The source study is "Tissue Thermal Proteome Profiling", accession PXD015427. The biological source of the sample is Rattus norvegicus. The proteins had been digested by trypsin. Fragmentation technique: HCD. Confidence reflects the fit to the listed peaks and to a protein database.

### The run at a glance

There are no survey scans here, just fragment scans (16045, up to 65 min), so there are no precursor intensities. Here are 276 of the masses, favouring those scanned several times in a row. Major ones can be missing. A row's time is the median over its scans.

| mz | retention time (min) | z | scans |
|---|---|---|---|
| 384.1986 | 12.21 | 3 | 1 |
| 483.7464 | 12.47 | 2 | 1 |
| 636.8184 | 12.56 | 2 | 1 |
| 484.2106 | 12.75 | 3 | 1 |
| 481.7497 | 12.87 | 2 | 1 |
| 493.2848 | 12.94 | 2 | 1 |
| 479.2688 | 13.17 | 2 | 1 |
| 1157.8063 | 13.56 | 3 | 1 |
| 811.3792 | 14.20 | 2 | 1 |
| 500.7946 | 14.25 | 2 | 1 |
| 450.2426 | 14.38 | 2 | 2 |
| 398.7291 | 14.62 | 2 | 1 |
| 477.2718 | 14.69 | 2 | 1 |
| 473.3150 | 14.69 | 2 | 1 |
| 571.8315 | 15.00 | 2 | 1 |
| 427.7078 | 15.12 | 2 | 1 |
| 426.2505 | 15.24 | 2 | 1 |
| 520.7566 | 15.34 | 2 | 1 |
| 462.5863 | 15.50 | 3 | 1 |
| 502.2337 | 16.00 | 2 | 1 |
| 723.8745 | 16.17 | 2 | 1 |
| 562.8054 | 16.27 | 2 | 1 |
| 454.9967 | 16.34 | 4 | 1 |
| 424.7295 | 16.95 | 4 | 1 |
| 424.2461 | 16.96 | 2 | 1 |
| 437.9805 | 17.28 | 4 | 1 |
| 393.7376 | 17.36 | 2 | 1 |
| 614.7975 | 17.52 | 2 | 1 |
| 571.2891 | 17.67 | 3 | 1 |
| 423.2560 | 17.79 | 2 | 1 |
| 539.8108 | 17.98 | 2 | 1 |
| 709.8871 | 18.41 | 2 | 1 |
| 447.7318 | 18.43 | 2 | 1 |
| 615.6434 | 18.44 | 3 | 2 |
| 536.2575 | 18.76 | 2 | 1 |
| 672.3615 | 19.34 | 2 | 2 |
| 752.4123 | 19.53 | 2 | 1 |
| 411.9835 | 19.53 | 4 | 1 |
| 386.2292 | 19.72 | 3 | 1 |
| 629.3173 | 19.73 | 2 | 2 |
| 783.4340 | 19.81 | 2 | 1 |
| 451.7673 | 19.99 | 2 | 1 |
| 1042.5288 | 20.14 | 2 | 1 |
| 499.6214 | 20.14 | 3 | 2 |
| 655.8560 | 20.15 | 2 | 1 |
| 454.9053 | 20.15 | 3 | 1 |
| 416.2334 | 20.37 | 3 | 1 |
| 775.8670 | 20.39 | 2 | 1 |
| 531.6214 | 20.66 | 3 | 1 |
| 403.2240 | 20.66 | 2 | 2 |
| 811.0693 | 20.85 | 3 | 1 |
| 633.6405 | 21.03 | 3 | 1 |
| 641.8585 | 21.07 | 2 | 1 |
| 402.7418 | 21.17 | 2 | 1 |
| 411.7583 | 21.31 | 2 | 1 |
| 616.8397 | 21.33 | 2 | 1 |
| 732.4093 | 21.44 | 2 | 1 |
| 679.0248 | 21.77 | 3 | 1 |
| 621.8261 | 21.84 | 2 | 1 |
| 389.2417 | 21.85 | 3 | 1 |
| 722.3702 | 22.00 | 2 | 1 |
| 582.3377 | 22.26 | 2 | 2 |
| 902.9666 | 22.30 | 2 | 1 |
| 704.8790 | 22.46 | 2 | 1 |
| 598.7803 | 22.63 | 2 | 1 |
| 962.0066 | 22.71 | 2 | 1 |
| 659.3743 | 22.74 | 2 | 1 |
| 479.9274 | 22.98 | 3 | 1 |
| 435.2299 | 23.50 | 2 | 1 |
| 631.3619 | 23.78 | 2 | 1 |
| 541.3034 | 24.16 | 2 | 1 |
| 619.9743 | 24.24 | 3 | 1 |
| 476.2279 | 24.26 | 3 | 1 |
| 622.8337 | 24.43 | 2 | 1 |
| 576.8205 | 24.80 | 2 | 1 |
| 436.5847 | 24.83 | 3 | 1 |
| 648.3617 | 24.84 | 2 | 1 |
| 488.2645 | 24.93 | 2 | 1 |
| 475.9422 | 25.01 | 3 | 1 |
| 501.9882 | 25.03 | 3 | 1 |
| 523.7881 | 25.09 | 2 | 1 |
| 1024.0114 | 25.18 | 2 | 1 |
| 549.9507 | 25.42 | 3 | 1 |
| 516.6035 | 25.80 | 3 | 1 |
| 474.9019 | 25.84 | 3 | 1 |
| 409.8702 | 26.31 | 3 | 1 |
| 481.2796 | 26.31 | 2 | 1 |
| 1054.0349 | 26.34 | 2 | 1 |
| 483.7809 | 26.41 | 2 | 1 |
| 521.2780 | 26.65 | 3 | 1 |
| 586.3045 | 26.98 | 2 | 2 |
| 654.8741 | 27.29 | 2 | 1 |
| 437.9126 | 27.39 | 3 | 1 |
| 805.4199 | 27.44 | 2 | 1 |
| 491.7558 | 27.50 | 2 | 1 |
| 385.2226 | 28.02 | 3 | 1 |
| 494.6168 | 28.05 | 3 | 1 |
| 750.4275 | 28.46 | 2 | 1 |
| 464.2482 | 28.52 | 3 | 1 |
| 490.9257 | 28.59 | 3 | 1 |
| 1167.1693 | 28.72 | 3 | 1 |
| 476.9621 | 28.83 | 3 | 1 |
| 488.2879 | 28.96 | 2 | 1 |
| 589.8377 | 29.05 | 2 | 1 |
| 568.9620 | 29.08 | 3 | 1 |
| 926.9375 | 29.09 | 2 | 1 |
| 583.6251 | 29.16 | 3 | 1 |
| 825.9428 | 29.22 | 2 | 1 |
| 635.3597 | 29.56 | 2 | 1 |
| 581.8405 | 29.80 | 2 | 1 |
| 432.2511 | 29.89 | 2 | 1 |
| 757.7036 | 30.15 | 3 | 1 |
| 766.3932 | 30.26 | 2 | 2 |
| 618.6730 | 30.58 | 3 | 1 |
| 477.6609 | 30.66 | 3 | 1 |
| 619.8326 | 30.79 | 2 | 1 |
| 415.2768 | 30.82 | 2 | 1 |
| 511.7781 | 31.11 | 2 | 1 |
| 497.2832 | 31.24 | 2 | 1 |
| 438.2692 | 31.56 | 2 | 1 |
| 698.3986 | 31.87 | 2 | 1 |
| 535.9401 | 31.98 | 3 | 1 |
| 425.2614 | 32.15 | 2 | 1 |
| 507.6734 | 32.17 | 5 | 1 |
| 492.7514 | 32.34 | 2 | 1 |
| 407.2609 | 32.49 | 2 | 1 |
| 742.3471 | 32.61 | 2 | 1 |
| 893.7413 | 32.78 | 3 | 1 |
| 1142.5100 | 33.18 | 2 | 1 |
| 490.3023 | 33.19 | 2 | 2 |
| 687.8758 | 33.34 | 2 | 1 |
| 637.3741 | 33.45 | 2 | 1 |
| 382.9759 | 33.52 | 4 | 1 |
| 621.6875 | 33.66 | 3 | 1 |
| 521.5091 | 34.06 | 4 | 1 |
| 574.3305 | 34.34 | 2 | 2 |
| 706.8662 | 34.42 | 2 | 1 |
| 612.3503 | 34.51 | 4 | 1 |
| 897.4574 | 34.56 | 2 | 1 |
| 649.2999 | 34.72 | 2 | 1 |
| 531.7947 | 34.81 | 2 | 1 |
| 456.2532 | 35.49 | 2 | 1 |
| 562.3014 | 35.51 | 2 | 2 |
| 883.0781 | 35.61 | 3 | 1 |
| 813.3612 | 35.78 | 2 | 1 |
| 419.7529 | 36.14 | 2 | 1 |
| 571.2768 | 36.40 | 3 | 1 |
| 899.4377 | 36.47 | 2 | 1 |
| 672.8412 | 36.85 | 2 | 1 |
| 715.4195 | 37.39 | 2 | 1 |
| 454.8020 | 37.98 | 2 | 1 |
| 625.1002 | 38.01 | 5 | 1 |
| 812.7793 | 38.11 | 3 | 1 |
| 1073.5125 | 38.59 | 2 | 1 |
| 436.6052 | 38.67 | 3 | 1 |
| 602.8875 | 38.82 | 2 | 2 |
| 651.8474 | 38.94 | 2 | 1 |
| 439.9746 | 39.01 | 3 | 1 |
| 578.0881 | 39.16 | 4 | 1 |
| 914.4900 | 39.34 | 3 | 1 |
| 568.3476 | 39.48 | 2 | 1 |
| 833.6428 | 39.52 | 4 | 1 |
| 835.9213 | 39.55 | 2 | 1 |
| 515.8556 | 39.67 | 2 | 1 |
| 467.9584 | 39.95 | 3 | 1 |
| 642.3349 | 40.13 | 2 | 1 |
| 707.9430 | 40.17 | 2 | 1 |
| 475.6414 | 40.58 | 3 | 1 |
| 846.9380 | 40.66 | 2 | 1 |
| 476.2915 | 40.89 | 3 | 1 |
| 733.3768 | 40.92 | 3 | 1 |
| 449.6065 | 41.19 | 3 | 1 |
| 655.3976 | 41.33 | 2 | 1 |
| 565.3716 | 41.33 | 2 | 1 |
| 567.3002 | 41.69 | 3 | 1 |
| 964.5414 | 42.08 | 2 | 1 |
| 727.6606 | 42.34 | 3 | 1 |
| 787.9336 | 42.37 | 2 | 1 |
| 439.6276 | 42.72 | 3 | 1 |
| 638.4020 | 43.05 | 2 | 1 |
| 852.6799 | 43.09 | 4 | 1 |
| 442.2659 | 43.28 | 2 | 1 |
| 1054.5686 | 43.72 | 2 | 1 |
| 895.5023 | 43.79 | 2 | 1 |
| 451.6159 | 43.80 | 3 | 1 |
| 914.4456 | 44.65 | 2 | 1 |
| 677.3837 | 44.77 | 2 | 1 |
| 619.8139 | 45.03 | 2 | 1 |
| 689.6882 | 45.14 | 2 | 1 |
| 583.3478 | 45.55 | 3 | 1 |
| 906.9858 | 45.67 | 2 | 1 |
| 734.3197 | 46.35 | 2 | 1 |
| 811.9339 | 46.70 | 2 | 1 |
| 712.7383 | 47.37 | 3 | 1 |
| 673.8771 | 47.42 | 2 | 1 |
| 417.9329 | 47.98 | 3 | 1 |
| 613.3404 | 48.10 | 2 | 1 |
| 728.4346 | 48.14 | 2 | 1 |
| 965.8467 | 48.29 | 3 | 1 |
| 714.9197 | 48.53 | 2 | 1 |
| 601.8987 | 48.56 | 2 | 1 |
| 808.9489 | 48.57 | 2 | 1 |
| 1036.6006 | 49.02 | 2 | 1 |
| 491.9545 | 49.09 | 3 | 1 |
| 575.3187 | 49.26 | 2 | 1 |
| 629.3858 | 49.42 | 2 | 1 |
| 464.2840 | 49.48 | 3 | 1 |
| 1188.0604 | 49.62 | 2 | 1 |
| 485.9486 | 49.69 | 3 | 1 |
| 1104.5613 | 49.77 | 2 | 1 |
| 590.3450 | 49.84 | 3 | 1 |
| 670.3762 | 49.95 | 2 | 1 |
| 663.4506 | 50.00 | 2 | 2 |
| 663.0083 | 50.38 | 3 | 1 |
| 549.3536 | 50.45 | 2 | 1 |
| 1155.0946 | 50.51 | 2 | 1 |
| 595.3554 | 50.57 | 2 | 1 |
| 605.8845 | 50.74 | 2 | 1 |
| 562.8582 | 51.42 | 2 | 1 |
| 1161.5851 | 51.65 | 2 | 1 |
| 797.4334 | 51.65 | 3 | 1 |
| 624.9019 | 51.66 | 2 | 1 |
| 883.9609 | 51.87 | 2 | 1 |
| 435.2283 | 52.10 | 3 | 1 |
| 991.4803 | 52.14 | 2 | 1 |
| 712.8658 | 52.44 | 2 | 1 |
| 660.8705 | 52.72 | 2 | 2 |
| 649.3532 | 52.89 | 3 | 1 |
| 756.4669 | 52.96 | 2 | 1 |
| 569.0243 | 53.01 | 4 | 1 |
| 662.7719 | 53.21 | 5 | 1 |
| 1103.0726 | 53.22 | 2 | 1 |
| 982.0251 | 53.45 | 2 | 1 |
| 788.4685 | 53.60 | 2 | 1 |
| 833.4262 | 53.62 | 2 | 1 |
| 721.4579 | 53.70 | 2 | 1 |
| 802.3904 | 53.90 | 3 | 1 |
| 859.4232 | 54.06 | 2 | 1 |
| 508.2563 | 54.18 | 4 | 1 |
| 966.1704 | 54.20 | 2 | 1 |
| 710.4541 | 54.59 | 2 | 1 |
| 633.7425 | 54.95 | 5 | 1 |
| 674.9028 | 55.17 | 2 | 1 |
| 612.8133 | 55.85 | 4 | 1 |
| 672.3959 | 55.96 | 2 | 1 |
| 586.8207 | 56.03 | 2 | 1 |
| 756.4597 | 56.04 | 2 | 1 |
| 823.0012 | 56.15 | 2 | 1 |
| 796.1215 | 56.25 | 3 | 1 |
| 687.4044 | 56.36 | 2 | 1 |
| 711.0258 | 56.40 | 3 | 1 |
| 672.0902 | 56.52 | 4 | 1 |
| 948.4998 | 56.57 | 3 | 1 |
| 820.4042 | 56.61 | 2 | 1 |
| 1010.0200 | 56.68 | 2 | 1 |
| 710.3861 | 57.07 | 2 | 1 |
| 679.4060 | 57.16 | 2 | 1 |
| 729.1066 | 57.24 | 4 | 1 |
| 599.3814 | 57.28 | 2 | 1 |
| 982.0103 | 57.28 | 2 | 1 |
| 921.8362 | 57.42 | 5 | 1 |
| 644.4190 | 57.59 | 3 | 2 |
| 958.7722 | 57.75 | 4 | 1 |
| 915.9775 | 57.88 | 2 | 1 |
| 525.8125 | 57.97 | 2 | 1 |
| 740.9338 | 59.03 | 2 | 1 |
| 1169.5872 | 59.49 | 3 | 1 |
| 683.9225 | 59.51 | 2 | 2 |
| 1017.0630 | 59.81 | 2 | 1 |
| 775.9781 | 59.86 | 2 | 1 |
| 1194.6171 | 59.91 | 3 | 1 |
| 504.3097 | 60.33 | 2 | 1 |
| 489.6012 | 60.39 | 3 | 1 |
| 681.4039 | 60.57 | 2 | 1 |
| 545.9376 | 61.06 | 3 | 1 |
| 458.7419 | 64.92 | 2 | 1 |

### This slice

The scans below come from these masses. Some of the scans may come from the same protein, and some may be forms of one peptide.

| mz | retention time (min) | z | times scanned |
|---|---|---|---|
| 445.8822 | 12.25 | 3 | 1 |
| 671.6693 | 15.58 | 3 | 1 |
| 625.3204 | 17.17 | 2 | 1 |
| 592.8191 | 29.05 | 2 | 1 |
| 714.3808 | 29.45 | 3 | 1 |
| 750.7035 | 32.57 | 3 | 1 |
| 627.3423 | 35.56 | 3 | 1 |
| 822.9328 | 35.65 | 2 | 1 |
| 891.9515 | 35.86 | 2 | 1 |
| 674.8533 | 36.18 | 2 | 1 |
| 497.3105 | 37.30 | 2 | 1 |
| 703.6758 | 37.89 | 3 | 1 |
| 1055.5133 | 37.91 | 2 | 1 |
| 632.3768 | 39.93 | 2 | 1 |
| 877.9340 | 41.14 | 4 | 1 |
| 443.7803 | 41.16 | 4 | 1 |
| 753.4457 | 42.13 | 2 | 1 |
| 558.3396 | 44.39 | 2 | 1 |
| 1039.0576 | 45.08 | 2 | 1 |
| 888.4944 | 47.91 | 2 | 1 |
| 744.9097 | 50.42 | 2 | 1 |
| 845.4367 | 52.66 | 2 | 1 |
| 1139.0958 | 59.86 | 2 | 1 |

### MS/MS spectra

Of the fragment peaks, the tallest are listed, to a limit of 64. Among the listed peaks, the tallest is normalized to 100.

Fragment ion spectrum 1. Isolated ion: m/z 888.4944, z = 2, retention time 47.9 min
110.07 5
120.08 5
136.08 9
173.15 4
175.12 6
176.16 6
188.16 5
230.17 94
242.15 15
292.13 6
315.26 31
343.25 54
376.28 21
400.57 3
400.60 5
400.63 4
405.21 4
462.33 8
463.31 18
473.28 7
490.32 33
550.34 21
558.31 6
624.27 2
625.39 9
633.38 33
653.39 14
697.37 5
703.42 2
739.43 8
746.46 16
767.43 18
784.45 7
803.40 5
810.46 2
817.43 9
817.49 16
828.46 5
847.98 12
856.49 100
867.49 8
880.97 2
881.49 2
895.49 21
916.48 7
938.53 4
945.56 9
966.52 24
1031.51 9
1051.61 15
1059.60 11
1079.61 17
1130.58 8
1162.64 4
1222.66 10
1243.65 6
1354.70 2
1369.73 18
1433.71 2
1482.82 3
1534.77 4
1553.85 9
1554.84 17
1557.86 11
Call: [+229.1629]-IFYNQAIM[+15.9949]SSK[+229.1629]
Conf.: very strong, 99%
From: Methylcrotonoyl-CoA carboxylase beta chain, mitochondrial (Mccc2, Q5XIT9)
Peak annotations:
- immonium F, 120.08
- immonium Y, 136.08
- cleaved tag, 230.17
- a1, 315.26
- b1, 343.25
- y1, 376.28
- a2, 462.33
- y2, 463.31
- b2, 490.32
- y3, 550.34
- a3, 625.39
- y4-CH4SO, 633.38
- b3, 653.39
- y4, 697.37
- a4, 739.43
- y5-CH4SO, 746.46
- b4, 767.43
- y5, 810.46
- y6-CH4SO, 817.49
- precursor-CH4SO++, 856.49
- a5, 867.49
- y6, 881.49
- b5, 895.49
- a6, 938.53
- y7-CH4SO, 945.56
- b6, 966.52
- a7, 1051.61
- y8-CH4SO, 1059.60
- b7, 1079.61
- b8-CH4SO, 1162.64
- y9-CH4SO, 1222.66
- y10-CH4SO, 1369.73

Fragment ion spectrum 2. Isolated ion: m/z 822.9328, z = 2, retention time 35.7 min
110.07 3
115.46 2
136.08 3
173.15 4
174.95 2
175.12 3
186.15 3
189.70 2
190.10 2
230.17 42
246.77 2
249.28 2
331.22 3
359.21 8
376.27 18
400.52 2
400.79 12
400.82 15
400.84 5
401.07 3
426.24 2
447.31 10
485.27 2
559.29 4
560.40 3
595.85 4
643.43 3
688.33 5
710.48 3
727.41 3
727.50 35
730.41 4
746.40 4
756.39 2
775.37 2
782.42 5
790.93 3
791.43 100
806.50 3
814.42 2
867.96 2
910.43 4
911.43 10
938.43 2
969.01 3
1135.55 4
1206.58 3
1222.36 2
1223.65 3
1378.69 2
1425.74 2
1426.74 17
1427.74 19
Call: [+229.1629]-EAEESYM[+15.9949]LAK[+229.1629]
Conf.: strong, 90%
From: Protein O-mannosyl-transferase TMTC3 (Tmtc3, A6IG92)
Peak annotations:
- immonium Y, 136.08
- cleaved tag, 230.17
- a1, 331.22
- b1, 359.21
- y1, 376.27
- y2, 447.31
- b3, 559.29
- y3, 560.40
- y4-CH4SO, 643.43
- b4, 688.33
- b5, 775.37
- precursor-CH4SO++, 790.93
- y5-CH4SO, 806.50
- precursor-NH3++, 814.42
- a6, 910.43
- b6, 938.43

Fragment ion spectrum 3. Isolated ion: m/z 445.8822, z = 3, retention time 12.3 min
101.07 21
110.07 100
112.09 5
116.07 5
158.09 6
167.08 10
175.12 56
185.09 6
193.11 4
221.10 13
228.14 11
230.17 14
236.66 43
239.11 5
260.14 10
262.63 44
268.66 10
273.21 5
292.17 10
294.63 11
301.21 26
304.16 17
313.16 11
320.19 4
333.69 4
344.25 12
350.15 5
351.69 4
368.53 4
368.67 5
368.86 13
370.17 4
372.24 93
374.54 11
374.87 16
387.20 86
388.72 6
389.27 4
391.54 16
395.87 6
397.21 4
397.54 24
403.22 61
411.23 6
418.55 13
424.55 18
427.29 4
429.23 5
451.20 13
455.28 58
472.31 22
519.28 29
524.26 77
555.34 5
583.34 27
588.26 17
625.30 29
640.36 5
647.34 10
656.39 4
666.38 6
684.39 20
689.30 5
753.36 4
Call: [+229.1629]-AAM[+15.9949]QTHM[+15.9949]ER
Conf.: very strong, 99%
From: Probable inactive tRNA-specific adenosine deaminase-like protein 3 (Adat3, Q561R2)
Peak annotations:
- immonium Q, 101.07
- immonium H, 110.07
- immonium R-NH3, 112.09
- y1-NH3, 158.09
- y1, 175.12
- cleaved tag, 230.17
- y4-CH4SO++, 262.63
- a1, 273.21
- y4++, 294.63
- b1, 301.21
- y2, 304.16
- a2, 344.25
- b2, 372.24
- y3-CH4SO, 387.20
- precursor-CH4SO+++, 424.55
- y3, 451.20
- b3-CH4SO, 455.28
- b3, 519.28
- y4-CH4SO, 524.26
- b4-CH4SO, 583.34
- y4, 588.26
- y5-CH4SO, 625.30
- b4, 647.34
- b5-CH4SO, 684.39
- y5, 689.30
- y6-CH4SO, 753.36

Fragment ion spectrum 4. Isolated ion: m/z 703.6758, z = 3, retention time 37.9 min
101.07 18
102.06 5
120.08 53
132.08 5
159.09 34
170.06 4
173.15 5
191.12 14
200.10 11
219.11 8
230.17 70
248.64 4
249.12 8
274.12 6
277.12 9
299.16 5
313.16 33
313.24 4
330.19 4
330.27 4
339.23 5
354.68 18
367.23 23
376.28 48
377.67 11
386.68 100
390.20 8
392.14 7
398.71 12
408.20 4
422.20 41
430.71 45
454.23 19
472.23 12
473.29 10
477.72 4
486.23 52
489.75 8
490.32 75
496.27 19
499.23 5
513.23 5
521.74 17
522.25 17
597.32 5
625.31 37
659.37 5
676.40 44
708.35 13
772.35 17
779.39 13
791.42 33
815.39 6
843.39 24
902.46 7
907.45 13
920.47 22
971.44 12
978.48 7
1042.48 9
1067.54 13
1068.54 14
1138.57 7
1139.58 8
Call: [+229.1629]-HEEM[+15.9949]AQAFEDWNK[+229.1629]
Conf.: very strong, 99%
From: 6-phosphogluconate dehydrogenase, decarboxylating (Pgd, P85968)
Peak annotations:
- immonium Q, 101.07
- immonium E, 102.06
- immonium F, 120.08
- immonium W, 159.09
- internal AF-CO, 191.12
- internal AQ, 200.10
- internal AF, 219.11
- cleaved tag, 230.17
- b2++, 248.64
- internal FE-CO, 249.12
- internal FE, 277.12
- b3++, 313.16
- y3-NH3++, 330.19
- a1, 339.23
- b1, 367.23
- y1, 376.28
- b4-H2O++, 377.67
- b4++, 386.68
- internal FED, 392.14
- b5++, 422.20
- y2-NH3, 473.29
- b6++, 486.23
- y2, 490.32
- b2, 496.27
- b7-NH3++, 513.23
- b7++, 521.74
- b7++ M+1, 522.25
- a3, 597.32
- b3, 625.31
- y3-NH3, 659.37
- y3, 676.40
- b4-CH4SO, 708.35
- b4, 772.35
- b5-CH4SO, 779.39
- y4, 791.42
- a5, 815.39
- b5, 843.39
- y5-H2O, 902.46
- b6-CH4SO, 907.45
- y5, 920.47
- b6, 971.44
- b7-CH4SO, 978.48
- b7, 1042.48
- y6, 1067.54
- y6 M+1, 1068.54
- y7, 1138.57
- y7 M+1, 1139.58

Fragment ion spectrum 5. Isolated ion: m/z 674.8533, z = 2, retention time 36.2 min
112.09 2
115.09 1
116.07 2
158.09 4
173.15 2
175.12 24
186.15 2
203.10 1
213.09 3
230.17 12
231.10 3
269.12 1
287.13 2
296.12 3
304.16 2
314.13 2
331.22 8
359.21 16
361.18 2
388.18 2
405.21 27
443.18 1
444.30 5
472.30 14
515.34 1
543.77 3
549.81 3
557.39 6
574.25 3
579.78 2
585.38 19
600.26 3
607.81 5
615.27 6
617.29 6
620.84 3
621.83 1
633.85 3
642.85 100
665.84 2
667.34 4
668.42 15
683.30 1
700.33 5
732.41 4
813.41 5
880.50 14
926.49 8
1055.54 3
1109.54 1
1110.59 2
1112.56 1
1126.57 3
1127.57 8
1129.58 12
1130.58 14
Call: [+229.1629]-ELLM[+15.9949]PDTER
Conf.: very strong, 99%
From: Importin 4 (Predicted), isoform CRA_b (Ipo4, A6KH24)
Peak annotations:
- immonium R-NH3, 112.09
- y1-NH3, 158.09
- y1, 175.12
- cleaved tag, 230.17
- y2-NH3, 287.13
- internal PDT-H2O, 296.12
- y2, 304.16
- internal PDT, 314.13
- a1, 331.22
- b1, 359.21
- y3-NH3, 388.18
- y3, 405.21
- internal PDTE, 443.18
- a2, 444.30
- b2, 472.30
- a3, 557.39
- b3, 585.38
- y5-NH3, 600.26
- y5, 617.29
- precursor-CH4SO++, 642.85
- precursor-H2O++, 665.84
- b4-CH4SO, 668.42
- y6-CH4SO, 700.33
- b4, 732.41
- y7-CH4SO, 813.41
- b6-CH4SO, 880.50
- y8-CH4SO, 926.49
- b8-CH4SO, 1110.59

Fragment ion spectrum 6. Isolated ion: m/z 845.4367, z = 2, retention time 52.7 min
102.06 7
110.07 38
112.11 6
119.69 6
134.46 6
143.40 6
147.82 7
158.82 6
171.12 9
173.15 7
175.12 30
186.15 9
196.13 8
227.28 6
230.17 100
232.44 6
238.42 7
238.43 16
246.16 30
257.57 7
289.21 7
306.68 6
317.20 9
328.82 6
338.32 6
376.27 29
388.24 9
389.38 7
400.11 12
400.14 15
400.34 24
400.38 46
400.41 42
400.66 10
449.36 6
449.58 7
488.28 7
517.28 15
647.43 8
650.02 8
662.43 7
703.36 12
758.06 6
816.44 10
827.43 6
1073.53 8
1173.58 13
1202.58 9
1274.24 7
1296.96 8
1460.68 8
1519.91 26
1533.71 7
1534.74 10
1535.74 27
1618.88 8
Call: [+229.1629]-SAEWLQEELEAR
Conf.: very strong, 99%
From: Dual specificity protein phosphatase 7 (Dusp7, Q63340)
Peak annotations:
- immonium E, 102.06
- y1, 175.12
- cleaved tag, 230.17
- y2, 246.16
- a1, 289.21
- b1, 317.20
- b2, 388.24
- y4, 488.28
- b3, 517.28
- b4, 703.36
- b5, 816.44
- b7, 1073.53
- y9, 1173.58
- b8, 1202.58

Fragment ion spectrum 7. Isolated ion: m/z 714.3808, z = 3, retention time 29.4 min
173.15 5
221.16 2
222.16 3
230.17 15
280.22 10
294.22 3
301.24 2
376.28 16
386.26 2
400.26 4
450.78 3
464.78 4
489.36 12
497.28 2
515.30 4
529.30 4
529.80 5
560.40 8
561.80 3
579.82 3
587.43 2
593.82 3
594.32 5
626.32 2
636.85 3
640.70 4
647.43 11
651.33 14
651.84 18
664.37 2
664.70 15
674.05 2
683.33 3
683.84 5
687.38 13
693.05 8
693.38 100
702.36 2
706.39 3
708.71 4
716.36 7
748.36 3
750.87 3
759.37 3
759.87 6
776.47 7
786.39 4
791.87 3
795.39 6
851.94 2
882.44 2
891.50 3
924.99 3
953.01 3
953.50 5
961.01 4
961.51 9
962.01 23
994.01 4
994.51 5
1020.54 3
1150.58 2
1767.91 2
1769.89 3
Call: [+229.1629]-K[+229.1629]M[+15.9949]EEEEDESALK[+229.1629]
Conf.: very strong, 99%
From: DNA replication licensing factor MCM6 (Mcm6, B2RYL5)
Peak annotations:
- cleaved tag, 230.17
- b1++, 294.22
- y1, 376.28
- y2, 489.36
- y3, 560.40
- b1, 587.43
- y4, 647.43
- b7++, 683.33
- b7++ M+1, 683.84
- precursor-CH4SO+++, 693.05
- precursor-NH3+++, 708.71
- y5, 776.47
- y6, 891.50
- y7, 1020.54

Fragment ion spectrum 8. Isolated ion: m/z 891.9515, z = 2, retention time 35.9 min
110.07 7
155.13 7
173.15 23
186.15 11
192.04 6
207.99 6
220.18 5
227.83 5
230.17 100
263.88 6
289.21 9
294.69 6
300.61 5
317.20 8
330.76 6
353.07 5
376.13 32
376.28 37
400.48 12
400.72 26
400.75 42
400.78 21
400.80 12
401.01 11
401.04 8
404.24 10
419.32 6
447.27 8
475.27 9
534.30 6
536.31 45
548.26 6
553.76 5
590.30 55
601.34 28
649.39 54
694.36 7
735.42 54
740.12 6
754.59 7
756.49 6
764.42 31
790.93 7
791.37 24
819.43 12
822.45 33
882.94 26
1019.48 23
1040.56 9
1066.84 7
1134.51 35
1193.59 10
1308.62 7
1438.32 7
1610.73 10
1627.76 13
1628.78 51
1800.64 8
Call: [+229.1629]-SSADSNLDDIC[+57.0215]K[+229.1629]
Conf.: very strong, 99%
From: WASH complex subunit 5 (Washc5, A0A8I6AFP0)
Peak annotations:
- cleaved tag, 230.17
- a1, 289.21
- b1, 317.20
- y1, 376.28
- b2, 404.24
- a3, 447.27
- b3, 475.27
- y2, 536.31
- b4, 590.30
- y3, 649.39
- y4, 764.42
- b6, 791.37
- precursor-H2O++, 882.94
- b8, 1019.48
- b9, 1134.51
- y8, 1193.59
- y9, 1308.62

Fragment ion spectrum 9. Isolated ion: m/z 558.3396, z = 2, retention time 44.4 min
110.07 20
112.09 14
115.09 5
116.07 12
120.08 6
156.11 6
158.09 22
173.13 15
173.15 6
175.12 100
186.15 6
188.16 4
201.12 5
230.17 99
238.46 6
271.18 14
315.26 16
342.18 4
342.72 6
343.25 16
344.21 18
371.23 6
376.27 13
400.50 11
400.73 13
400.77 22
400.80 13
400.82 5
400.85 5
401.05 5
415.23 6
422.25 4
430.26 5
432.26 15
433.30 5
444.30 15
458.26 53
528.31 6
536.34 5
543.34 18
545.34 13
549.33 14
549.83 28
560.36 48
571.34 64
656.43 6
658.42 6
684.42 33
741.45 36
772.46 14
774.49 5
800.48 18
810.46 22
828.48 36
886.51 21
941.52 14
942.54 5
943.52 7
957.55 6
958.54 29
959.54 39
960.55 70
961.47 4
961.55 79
Call: [+229.1629]-NNLLGSLR
Conf.: very strong, 99%
From: DDHD domain containing 2 (Ddhd2, D3ZJ91)
Peak annotations:
- immonium R-NH3, 112.09
- y1-NH3, 158.09
- internal SL-CO, 173.13
- y1, 175.12
- internal SL, 201.12
- cleaved tag, 230.17
- y2-NH3, 271.18
- b1, 344.21
- internal LLGS, 371.23
- y4-NH3, 415.23
- a2, 430.26
- y4, 432.26
- b2, 458.26
- y5-NH3, 528.31
- a3, 543.34
- y5, 545.34
- precursor-H2O++, 549.33
- precursor-NH3++, 549.83
- b3, 571.34
- a4, 656.43
- y6, 658.42
- b4, 684.42
- b5, 741.45
- y7, 772.46
- a6, 800.48
- b6-H2O, 810.46
- b6, 828.48

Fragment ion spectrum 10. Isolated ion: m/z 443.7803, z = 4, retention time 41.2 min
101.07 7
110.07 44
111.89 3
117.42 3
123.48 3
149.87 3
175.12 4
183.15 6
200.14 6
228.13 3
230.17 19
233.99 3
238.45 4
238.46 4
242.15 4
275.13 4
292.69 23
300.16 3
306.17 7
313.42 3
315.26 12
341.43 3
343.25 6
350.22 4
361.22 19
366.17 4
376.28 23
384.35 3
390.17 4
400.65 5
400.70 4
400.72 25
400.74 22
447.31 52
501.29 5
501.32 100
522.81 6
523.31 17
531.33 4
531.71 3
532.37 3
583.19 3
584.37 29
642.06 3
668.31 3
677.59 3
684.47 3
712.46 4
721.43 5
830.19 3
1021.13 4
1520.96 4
Call: [+229.1629]-LTGPIQVIHHAK[+229.1629]
Conf.: very strong, 99%
From: FYN-binding protein 1 (Fyb1, D3ZIE4)
Peak annotations:
- immonium Q, 101.07
- immonium H, 110.07
- internal QV-CO, 200.14
- internal QV, 228.13
- cleaved tag, 230.17
- internal IQ, 242.15
- internal HH, 275.13
- y3++, 292.69
- a1, 315.26
- b1, 343.25
- internal VIH, 350.22
- y4++, 361.22
- y1, 376.28
- y2, 447.31
- b3, 501.32
- y7-NH3++, 522.81
- y7++, 531.33
- y3, 584.37
- y4, 721.43

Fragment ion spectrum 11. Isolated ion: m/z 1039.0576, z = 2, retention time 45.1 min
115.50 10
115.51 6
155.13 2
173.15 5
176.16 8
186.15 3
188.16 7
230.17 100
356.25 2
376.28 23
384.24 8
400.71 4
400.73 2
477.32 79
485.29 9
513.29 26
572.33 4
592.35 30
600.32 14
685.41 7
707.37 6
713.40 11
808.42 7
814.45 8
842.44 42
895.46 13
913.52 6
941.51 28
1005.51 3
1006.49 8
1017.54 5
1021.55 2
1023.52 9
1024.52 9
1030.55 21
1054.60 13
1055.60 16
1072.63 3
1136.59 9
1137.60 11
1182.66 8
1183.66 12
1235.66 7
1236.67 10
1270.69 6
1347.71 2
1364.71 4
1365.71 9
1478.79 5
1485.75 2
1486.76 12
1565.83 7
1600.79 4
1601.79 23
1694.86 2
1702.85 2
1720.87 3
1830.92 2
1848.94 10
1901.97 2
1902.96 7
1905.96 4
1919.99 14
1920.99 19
Call: [+229.1629]-PGESLEVIQSTDDTK[+229.1629]
Conf.: very strong, 99%
From: FYN-binding protein 1 (Fyb1, D3ZIE4)
Peak annotations:
- cleaved tag, 230.17
- a2, 356.25
- y1, 376.28
- b2, 384.24
- y2, 477.32
- a3, 485.29
- b3, 513.29
- a4, 572.33
- y3, 592.35
- b4, 600.32
- a5, 685.41
- y4, 707.37
- b5, 713.40
- y5, 808.42
- a6, 814.45
- b6, 842.44
- y6, 895.46
- a7, 913.52
- b7, 941.51
- y7-H2O, 1005.51
- y7-NH3, 1006.49
- y7, 1023.52
- y7 M+1, 1024.52
- b8, 1054.60
- b8 M+1, 1055.60
- y8, 1136.59
- y8 M+1, 1137.60
- b9, 1182.66
- y9, 1235.66
- y9 M+1, 1236.67
- y10, 1364.71
- b12, 1485.75
- b13, 1600.79

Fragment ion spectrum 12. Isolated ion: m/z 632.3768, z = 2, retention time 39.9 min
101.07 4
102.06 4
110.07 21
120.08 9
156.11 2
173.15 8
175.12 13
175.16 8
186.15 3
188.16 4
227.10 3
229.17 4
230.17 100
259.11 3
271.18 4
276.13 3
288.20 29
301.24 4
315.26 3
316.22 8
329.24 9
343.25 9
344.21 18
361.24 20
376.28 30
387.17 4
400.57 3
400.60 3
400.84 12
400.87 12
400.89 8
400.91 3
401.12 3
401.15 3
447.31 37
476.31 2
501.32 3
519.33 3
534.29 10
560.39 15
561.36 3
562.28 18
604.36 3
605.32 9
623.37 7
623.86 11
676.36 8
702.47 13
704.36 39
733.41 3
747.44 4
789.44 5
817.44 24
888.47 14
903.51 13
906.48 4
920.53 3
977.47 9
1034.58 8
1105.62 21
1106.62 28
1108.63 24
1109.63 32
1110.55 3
Call: [+229.1629]-NW[+31.9898]AAIAK[+229.1629]
Conf.: strong, 90%
From: Nuclear receptor co-repressor 1 (Ncor1, A0ABK0M011)
Peak annotations:
- cleaved tag, 230.17
- y4++, 316.22
- b1, 344.21
- y1, 376.28
- y2, 447.31
- a2, 534.29
- y3, 560.39
- b2, 562.28
- a3, 605.32
- precursor-H2O++, 623.37
- precursor-NH3++, 623.86
- a4, 676.36
- y5, 702.47
- b4, 704.36
- a5, 789.44
- b5, 817.44
- b6, 888.47
- y6-NH3, 903.51
- y6, 920.53

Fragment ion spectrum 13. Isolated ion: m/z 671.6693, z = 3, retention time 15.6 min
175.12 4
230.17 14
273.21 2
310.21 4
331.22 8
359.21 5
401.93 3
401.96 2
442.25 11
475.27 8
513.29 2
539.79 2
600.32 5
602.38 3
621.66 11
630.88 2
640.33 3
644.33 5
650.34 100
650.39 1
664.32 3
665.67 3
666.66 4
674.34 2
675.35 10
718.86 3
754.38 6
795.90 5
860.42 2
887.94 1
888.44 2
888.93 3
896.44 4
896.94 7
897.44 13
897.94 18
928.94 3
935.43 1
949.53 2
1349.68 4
Call: [+229.1629]-EM[+15.9949]ASPSSESNESK[+229.1629]R
Conf.: very strong, 99%
From: SEC23-interacting protein (Sec23ip, A6IA18)
Peak annotations:
- y1, 175.12
- cleaved tag, 230.17
- y3++, 310.21
- a1, 331.22
- b1, 359.21
- b2-CH4SO, 442.25
- y6++, 475.27
- b3-CH4SO, 513.29
- y7++, 539.79
- b4-CH4SO, 600.32
- y3-NH3, 602.38
- precursor-CH4SO+++, 650.34
- b4, 664.32
- precursor-H2O+++, 665.67
- y10++, 675.35
- y11++, 718.86
- y12++, 754.38
- b7, 935.43
- y6, 949.53
- y10, 1349.68

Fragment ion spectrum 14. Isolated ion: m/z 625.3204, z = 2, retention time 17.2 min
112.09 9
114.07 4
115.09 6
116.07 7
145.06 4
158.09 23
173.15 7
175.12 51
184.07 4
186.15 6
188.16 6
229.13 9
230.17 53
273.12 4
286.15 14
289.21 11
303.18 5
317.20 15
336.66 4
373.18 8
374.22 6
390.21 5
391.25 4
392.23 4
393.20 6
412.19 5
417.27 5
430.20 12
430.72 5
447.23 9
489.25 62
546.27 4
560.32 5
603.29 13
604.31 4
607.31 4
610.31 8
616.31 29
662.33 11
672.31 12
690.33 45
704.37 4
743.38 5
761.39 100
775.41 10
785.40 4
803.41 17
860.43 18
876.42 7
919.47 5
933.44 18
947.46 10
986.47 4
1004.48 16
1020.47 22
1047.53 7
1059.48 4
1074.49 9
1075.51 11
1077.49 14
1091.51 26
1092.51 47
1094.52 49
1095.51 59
Call: [+229.1629]-SGDGGSLGSGAR
Conf.: very strong, 99%
From: Protein CDV3 homolog (Cdv3, Q5XIM5)
Peak annotations:
- immonium R-NH3, 112.09
- internal GS, 145.06
- y1-NH3, 158.09
- y1, 175.12
- y2-NH3, 229.13
- cleaved tag, 230.17
- internal GSGA, 273.12
- y3-NH3, 286.15
- a1, 289.21
- y3, 303.18
- b1, 317.20
- y4-NH3, 373.18
- b2, 374.22
- y4, 390.21
- y5-NH3, 430.20
- y5, 447.23
- b3, 489.25
- b4, 546.27
- y6, 560.32
- b5, 603.29
- precursor-H2O++, 616.31
- a6, 662.33
- b6-H2O, 672.31
- b6, 690.33
- y8, 704.37
- y9-H2O, 743.38
- y9, 761.39
- a7, 775.41
- b7-H2O, 785.40
- b7, 803.41
- b8, 860.43
- y10, 876.42
- a9, 919.47
- y11, 933.44
- b9, 947.46
- b10-H2O, 986.47
- b10, 1004.48

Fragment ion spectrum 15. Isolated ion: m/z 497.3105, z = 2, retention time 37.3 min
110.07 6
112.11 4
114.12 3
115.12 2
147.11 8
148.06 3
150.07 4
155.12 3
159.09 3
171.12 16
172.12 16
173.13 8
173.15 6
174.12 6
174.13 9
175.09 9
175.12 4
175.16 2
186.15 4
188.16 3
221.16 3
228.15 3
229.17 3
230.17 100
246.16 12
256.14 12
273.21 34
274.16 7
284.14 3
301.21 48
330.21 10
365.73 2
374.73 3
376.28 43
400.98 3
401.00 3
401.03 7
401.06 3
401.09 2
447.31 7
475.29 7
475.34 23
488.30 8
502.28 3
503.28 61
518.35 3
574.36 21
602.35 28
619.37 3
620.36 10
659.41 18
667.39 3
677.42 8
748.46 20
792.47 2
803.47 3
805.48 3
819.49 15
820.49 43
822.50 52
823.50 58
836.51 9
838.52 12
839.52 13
Call: no confident match

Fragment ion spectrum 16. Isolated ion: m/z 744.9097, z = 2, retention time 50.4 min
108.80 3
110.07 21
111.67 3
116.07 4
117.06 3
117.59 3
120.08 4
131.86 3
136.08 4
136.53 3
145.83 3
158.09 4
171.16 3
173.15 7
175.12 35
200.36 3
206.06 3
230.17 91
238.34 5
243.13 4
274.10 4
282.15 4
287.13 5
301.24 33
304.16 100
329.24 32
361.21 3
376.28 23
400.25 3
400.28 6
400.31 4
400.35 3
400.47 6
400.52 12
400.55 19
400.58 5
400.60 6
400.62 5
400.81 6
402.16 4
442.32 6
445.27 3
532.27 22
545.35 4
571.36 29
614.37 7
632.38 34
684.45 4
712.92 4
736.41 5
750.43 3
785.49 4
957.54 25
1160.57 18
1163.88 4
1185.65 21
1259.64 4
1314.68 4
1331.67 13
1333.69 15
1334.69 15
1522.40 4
Call: [+229.1629]-VLEITGDIDER
Conf.: very strong, 99%
From: Carboxylic ester hydrolase (Bche, A0A8J8XQI9)
Peak annotations:
- y1-NH3, 158.09
- y1, 175.12
- cleaved tag, 230.17
- internal LE, 243.13
- internal TGD, 274.10
- y2-NH3, 287.13
- a1, 301.24
- y2, 304.16
- b1, 329.24
- y3-NH3, 402.16
- b2, 442.32
- y4, 532.27
- b3, 571.36
- b4, 684.45
- b5, 785.49
- b7, 957.54
- y10, 1160.57
- b9, 1185.65

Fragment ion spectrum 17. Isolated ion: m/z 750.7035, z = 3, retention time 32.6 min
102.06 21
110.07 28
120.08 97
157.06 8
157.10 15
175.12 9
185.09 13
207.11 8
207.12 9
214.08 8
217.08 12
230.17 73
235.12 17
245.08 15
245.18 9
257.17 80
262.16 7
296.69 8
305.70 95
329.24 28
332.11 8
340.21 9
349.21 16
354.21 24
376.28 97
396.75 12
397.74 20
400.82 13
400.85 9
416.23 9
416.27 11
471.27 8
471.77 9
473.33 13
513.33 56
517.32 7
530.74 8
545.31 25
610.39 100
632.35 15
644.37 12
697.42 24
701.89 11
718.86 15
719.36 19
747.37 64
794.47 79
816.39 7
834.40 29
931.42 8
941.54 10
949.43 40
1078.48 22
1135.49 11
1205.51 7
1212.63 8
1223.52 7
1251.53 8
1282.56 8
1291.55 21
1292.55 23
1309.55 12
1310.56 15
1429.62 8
Call: [+229.1629]-VSESDSN[+0.9840]EGSSFPSPHK[+229.1629]
Conf.: very strong, 99%
From: FYN-binding protein 1 (Fyb1, D3ZIE4)
Peak annotations:
- immonium E, 102.06
- immonium H, 110.07
- immonium F, 120.08
- internal PS-CO, 157.10
- internal PS, 185.09
- internal PH-CO, 207.12
- internal SE, 217.08
- cleaved tag, 230.17
- internal PH, 235.12
- internal N[+0.9840]E, 245.08
- y2++, 257.17
- y3++, 305.70
- b1, 329.24
- internal ESD, 332.11
- y4-H2O++, 340.21
- y4++, 349.21
- y1, 376.28
- y5++, 397.74
- b2, 416.27
- y6++, 471.27
- y6++ M+1, 471.77
- y2, 513.33
- a3, 517.32
- b3, 545.31
- y3, 610.39
- b4, 632.35
- y4, 697.42
- b5, 747.37
- y5, 794.47
- b6-H2O, 816.39
- b6, 834.40
- b7-H2O, 931.42
- y6, 941.54
- b7, 949.43
- b8, 1078.48
- b9, 1135.49
- b10-NH3, 1205.51
- b11-H2O, 1291.55
- b11-H2O M+1, 1292.55
- b11, 1309.55

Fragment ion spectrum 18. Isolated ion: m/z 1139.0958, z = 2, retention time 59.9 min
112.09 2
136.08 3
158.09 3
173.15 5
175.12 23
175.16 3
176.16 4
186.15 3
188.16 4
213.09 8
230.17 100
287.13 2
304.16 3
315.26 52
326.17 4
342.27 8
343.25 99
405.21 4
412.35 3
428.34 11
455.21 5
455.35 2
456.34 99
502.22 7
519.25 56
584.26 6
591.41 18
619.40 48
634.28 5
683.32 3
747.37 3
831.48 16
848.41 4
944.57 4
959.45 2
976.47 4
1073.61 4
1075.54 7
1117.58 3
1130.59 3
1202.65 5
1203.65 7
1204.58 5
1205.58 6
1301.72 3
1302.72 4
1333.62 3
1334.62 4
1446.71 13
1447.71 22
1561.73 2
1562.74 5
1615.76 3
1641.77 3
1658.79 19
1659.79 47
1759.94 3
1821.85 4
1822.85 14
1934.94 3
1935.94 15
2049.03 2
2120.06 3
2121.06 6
Call: [+229.1629]-ILYPDLEEVQTLDNTER
Conf.: very strong, 99%
From: Deoxyuridine 5'-triphosphate nucleotidohydrolase (Dut, P70583)
Peak annotations:
- immonium R-NH3, 112.09
- immonium Y, 136.08
- y1-NH3, 158.09
- y1, 175.12
- internal PD, 213.09
- cleaved tag, 230.17
- y2-NH3, 287.13
- y2, 304.16
- a1, 315.26
- internal PDL, 326.17
- b1, 343.25
- y3, 405.21
- a2, 428.34
- internal PDLE, 455.21
- b2, 456.34
- y4-NH3, 502.22
- y4, 519.25
- internal PDLEE, 584.26
- a3, 591.41
- b3, 619.40
- y5, 634.28
- internal PDLEEV, 683.32
- y6, 747.37
- b5, 831.48
- y7, 848.41
- b6, 944.57
- y8-NH3, 959.45
- y8, 976.47
- b7, 1073.61
- y9, 1075.54
- precursor-NH3++, 1130.59
- b8, 1202.65
- b8 M+1, 1203.65
- y10, 1204.58
- y10 M+1, 1205.58
- b9, 1301.72
- b9 M+1, 1302.72
- y11, 1333.62
- y11 M+1, 1334.62
- y12, 1446.71
- y12 M+1, 1447.71
- y13, 1561.73
- y14-NH3, 1641.77
- y14, 1658.79
- y15, 1821.85
- y16, 1934.94

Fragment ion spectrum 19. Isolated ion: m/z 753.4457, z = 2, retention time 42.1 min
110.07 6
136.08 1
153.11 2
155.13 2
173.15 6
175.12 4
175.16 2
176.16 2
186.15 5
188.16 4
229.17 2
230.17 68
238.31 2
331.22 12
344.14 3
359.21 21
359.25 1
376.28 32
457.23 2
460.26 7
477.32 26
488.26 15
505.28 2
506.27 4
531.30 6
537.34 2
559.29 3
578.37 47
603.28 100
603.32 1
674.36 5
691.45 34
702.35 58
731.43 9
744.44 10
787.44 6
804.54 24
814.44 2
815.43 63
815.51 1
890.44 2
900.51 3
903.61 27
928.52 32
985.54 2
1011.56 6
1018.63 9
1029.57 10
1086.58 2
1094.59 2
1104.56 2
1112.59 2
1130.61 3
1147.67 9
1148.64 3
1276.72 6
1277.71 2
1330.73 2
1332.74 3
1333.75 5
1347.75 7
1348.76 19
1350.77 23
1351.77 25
Call: [+229.1629]-EEDVIITTK[+229.1629]
Conf.: very strong, 99%
From: Carboxylic ester hydrolase (Bche, A0A8J8XQI9)
Peak annotations:
- cleaved tag, 230.17
- a1, 331.22
- internal EDV, 344.14
- b1, 359.21
- y1-NH3, 359.25
- y1, 376.28
- internal EDVI, 457.23
- a2, 460.26
- y2, 477.32
- b2, 488.26
- y3, 578.37
- b3, 603.28
- a4, 674.36
- y4, 691.45
- b4, 702.35
- precursor-H2O++, 744.44
- a5, 787.44
- y5, 804.54
- b5, 815.43
- y6, 903.61
- b6, 928.52
- b7-H2O, 1011.56
- y7, 1018.63
- b7, 1029.57
- b8-H2O, 1112.59
- b8, 1130.61
- y8, 1147.67

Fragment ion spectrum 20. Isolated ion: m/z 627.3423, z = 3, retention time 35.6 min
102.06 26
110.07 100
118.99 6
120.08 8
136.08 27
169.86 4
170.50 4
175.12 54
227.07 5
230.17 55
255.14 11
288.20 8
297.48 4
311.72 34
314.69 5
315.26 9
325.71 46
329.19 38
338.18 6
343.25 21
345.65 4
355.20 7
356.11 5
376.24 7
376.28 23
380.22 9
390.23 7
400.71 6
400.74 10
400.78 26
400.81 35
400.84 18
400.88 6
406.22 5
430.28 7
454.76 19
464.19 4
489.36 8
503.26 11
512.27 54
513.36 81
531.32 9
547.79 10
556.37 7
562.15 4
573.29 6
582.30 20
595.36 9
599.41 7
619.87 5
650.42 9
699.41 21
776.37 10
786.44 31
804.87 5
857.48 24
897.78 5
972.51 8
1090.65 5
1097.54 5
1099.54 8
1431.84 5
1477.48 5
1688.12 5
Call: [+229.1629]-IIGHEEDASAPTGVVR
Conf.: very strong, 99%
From: Immunity-related GTPase family M protein (Irgm, Q6AYC2)
Peak annotations:
- immonium E, 102.06
- immonium H, 110.07
- y1, 175.12
- cleaved tag, 230.17
- y6++, 314.69
- a1, 315.26
- b4++, 325.71
- b1, 343.25
- internal PTGV, 355.20
- b5++, 390.23
- y4, 430.28
- b6++, 454.76
- b7-H2O++, 503.26
- b7++, 512.27
- b3, 513.36
- y5, 531.32
- b8++, 547.79
- b9-H2O++, 582.30
- b4, 650.42
- y7, 699.41
- y8, 786.44
- y9, 857.48
- y10, 972.51

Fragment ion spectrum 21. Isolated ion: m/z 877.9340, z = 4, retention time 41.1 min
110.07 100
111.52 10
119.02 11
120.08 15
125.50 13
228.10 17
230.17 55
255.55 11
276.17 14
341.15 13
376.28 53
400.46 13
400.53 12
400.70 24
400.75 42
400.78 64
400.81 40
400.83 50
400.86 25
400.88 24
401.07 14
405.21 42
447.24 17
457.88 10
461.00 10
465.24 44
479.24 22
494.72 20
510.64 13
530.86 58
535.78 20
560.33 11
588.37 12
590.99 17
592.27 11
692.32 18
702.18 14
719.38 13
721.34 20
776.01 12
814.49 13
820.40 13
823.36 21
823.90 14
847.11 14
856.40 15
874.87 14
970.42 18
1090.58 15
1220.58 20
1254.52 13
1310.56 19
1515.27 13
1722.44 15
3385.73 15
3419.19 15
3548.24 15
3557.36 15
Call: [+229.1629]-SQEM[+15.9949]VHLVNK[+229.1629]EPTETPDQFMTADETR selected as M+1
Conf.: strong, 85%
Alternative assignments: [+229.1629]-SQEM[+15.9949]VHLVN[+0.9840]K[+229.1629]EPTETPDQFMTADETR (very weak, 5%)
The extra dalton could be deamidation or an isotope peak.
From: CD44 antigen (Cd44, P26051)
Peak annotations (top candidate):
- immonium H, 110.07
- immonium F, 120.08
- cleaved tag, 230.17
- y2, 276.17
- internal PDQ, 341.15
- y3, 405.21
- b6++, 479.24
- b7++, 535.78
- y6, 692.32
- b4, 721.34
- b5, 820.40
- y7, 823.36
- y8, 970.42
- b15-H2O++, 1090.58
- y11, 1310.56

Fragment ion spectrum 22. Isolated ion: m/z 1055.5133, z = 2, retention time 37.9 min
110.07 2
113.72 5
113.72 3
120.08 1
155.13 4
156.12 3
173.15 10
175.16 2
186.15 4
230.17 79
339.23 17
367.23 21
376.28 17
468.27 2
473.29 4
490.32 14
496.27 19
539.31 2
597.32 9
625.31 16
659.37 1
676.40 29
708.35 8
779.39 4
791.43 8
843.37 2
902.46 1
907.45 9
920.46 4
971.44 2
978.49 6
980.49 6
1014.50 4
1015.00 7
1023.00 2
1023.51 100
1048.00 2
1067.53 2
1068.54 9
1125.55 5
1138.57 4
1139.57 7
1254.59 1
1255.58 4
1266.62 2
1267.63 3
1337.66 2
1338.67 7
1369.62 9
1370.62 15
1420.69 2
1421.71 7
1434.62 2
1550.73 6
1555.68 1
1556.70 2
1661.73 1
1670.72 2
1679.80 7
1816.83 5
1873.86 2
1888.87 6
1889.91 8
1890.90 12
Call: [+229.1629]-HEEM[+15.9949]AQAFEDWNK[+229.1629] selected as M+1
Conf.: very strong, 99%
From: 6-phosphogluconate dehydrogenase, decarboxylating (Pgd, P85968)
Peak annotations:
- immonium H, 110.07
- immonium F, 120.08
- cleaved tag, 230.17
- a1, 339.23
- b1, 367.23
- y1, 376.28
- a2, 468.27
- y2-NH3, 473.29
- y2, 490.32
- b2, 496.27
- a3, 597.32
- b3, 625.31
- y3-NH3, 659.37
- y3, 676.40
- b4-CH4SO, 708.35
- b5-CH4SO, 779.39
- y4, 791.43
- y5-H2O, 902.46
- b6-CH4SO, 907.45
- y5, 920.46
- b6, 971.44
- b7-CH4SO, 978.49
- precursor-CH4SO++, 1023.00
- precursor-CH4SO++ M+1, 1023.51
- y6, 1067.53
- y6 M+1, 1068.54
- b8-CH4SO, 1125.55
- y7, 1138.57
- y7 M+1, 1139.57
- b9-CH4SO, 1254.59
- b9-CH4SO M+1, 1255.58
- y8, 1266.62
- y8 M+1, 1267.63
- y9, 1337.66
- y9 M+1, 1338.67
- b10-CH4SO, 1369.62
- b10-CH4SO M+1, 1370.62

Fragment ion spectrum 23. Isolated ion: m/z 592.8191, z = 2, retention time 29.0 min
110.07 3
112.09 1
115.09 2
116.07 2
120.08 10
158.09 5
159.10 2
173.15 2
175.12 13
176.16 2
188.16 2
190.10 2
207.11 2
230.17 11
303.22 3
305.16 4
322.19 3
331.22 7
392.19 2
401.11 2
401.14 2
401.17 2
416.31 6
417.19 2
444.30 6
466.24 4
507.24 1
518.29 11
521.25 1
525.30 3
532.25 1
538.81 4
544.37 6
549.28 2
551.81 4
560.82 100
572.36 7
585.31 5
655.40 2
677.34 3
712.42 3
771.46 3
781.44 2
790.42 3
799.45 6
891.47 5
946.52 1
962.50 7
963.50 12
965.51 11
Call: [+229.1629]-TIQM[+15.9949]GSFR
Conf.: very strong, 99%
From: Canopy FGF signaling regulator 2 (Cnpy2, F7F9V5)
Peak annotations:
- immonium R-NH3, 112.09
- immonium F, 120.08
- y1-NH3, 158.09
- y1, 175.12
- cleaved tag, 230.17
- a1, 303.22
- y2-NH3, 305.16
- y2, 322.19
- b1, 331.22
- y3-NH3, 392.19
- a2, 416.31
- b2, 444.30
- y4, 466.24
- a3, 544.37
- y5-CH4SO, 549.28
- precursor-CH4SO++, 560.82
- b3, 572.36
- b4-CH4SO, 655.40
- y6-CH4SO, 677.34
- b5-CH4SO, 712.42
- y7-CH4SO, 790.42
- b6-CH4SO, 799.45
- b7-CH4SO, 946.52

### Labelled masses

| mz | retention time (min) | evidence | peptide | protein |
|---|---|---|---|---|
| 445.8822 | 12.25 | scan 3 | [+229.1629]-AAM[+15.9949]QTHM[+15.9949]ER | Adat3 |
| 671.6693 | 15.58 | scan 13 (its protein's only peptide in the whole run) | [+229.1629]-EM[+15.9949]ASPSSESNESK[+229.1629]R | Sec23ip (rests on one peptide) |
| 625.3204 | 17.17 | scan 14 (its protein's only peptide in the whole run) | [+229.1629]-SGDGGSLGSGAR | Cdv3 (rests on one peptide) |
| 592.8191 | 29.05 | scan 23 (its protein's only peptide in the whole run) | [+229.1629]-TIQM[+15.9949]GSFR | Cnpy2 (rests on one peptide) |
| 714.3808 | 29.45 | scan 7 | [+229.1629]-K[+229.1629]M[+15.9949]EEEEDESALK[+229.1629] | Mcm6 |
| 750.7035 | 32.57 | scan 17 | [+229.1629]-VSESDSN[+0.9840]EGSSFPSPHK[+229.1629] | Fyb1 |
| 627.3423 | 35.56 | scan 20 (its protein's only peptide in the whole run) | [+229.1629]-IIGHEEDASAPTGVVR | Irgm (rests on one peptide) |
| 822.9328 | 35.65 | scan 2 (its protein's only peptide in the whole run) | [+229.1629]-EAEESYM[+15.9949]LAK[+229.1629] | Tmtc3 (rests on one peptide) |
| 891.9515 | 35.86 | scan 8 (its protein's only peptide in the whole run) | [+229.1629]-SSADSNLDDIC[+57.0215]K[+229.1629] | Washc5 (rests on one peptide) |
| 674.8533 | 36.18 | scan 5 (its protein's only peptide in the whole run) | [+229.1629]-ELLM[+15.9949]PDTER | Ipo4 (rests on one peptide) |
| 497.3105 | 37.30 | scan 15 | unknown | - |
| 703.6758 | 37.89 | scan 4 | [+229.1629]-HEEM[+15.9949]AQAFEDWNK[+229.1629] | Pgd |
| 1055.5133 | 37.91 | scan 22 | [+229.1629]-HEEM[+15.9949]AQAFEDWNK[+229.1629] selected as M+1 | Pgd |
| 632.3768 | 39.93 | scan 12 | [+229.1629]-NW[+31.9898]AAIAK[+229.1629] | Ncor1 |
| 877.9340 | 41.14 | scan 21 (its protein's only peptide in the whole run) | [+229.1629]-SQEM[+15.9949]VHLVNK[+229.1629]EPTETPDQFMTADETR selected as M+1 | Cd44 (rests on one peptide) |
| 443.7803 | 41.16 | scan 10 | [+229.1629]-LTGPIQVIHHAK[+229.1629] | Fyb1 |
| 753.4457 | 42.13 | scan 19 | [+229.1629]-EEDVIITTK[+229.1629] | Bche |
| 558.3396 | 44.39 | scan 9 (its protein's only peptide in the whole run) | [+229.1629]-NNLLGSLR | Ddhd2 (rests on one peptide) |
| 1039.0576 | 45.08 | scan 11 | [+229.1629]-PGESLEVIQSTDDTK[+229.1629] | Fyb1 |
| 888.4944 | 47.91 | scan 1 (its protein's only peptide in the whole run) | [+229.1629]-IFYNQAIM[+15.9949]SSK[+229.1629] | Mccc2 (rests on one peptide) |
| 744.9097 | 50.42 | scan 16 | [+229.1629]-VLEITGDIDER | Bche |
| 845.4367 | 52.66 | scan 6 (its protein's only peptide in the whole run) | [+229.1629]-SAEWLQEELEAR | Dusp7 (rests on one peptide) |
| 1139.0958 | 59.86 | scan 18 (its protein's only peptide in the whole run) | [+229.1629]-ILYPDLEEVQTLDNTER | Dut (rests on one peptide) |

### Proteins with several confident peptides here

- Scans 10, 11 and 17: 3 peptides of FYN-binding protein 1 (Fyb1, D3ZIE4). These scans cover residues 505-516, 673-689 and 778-792 of its 830 residues.
- Scans 16 and 19: 2 peptides of Carboxylic ester hydrolase (Bche, A0A8J8XQI9). These scans cover residues 30-38 and 558-568 of its 603 residues.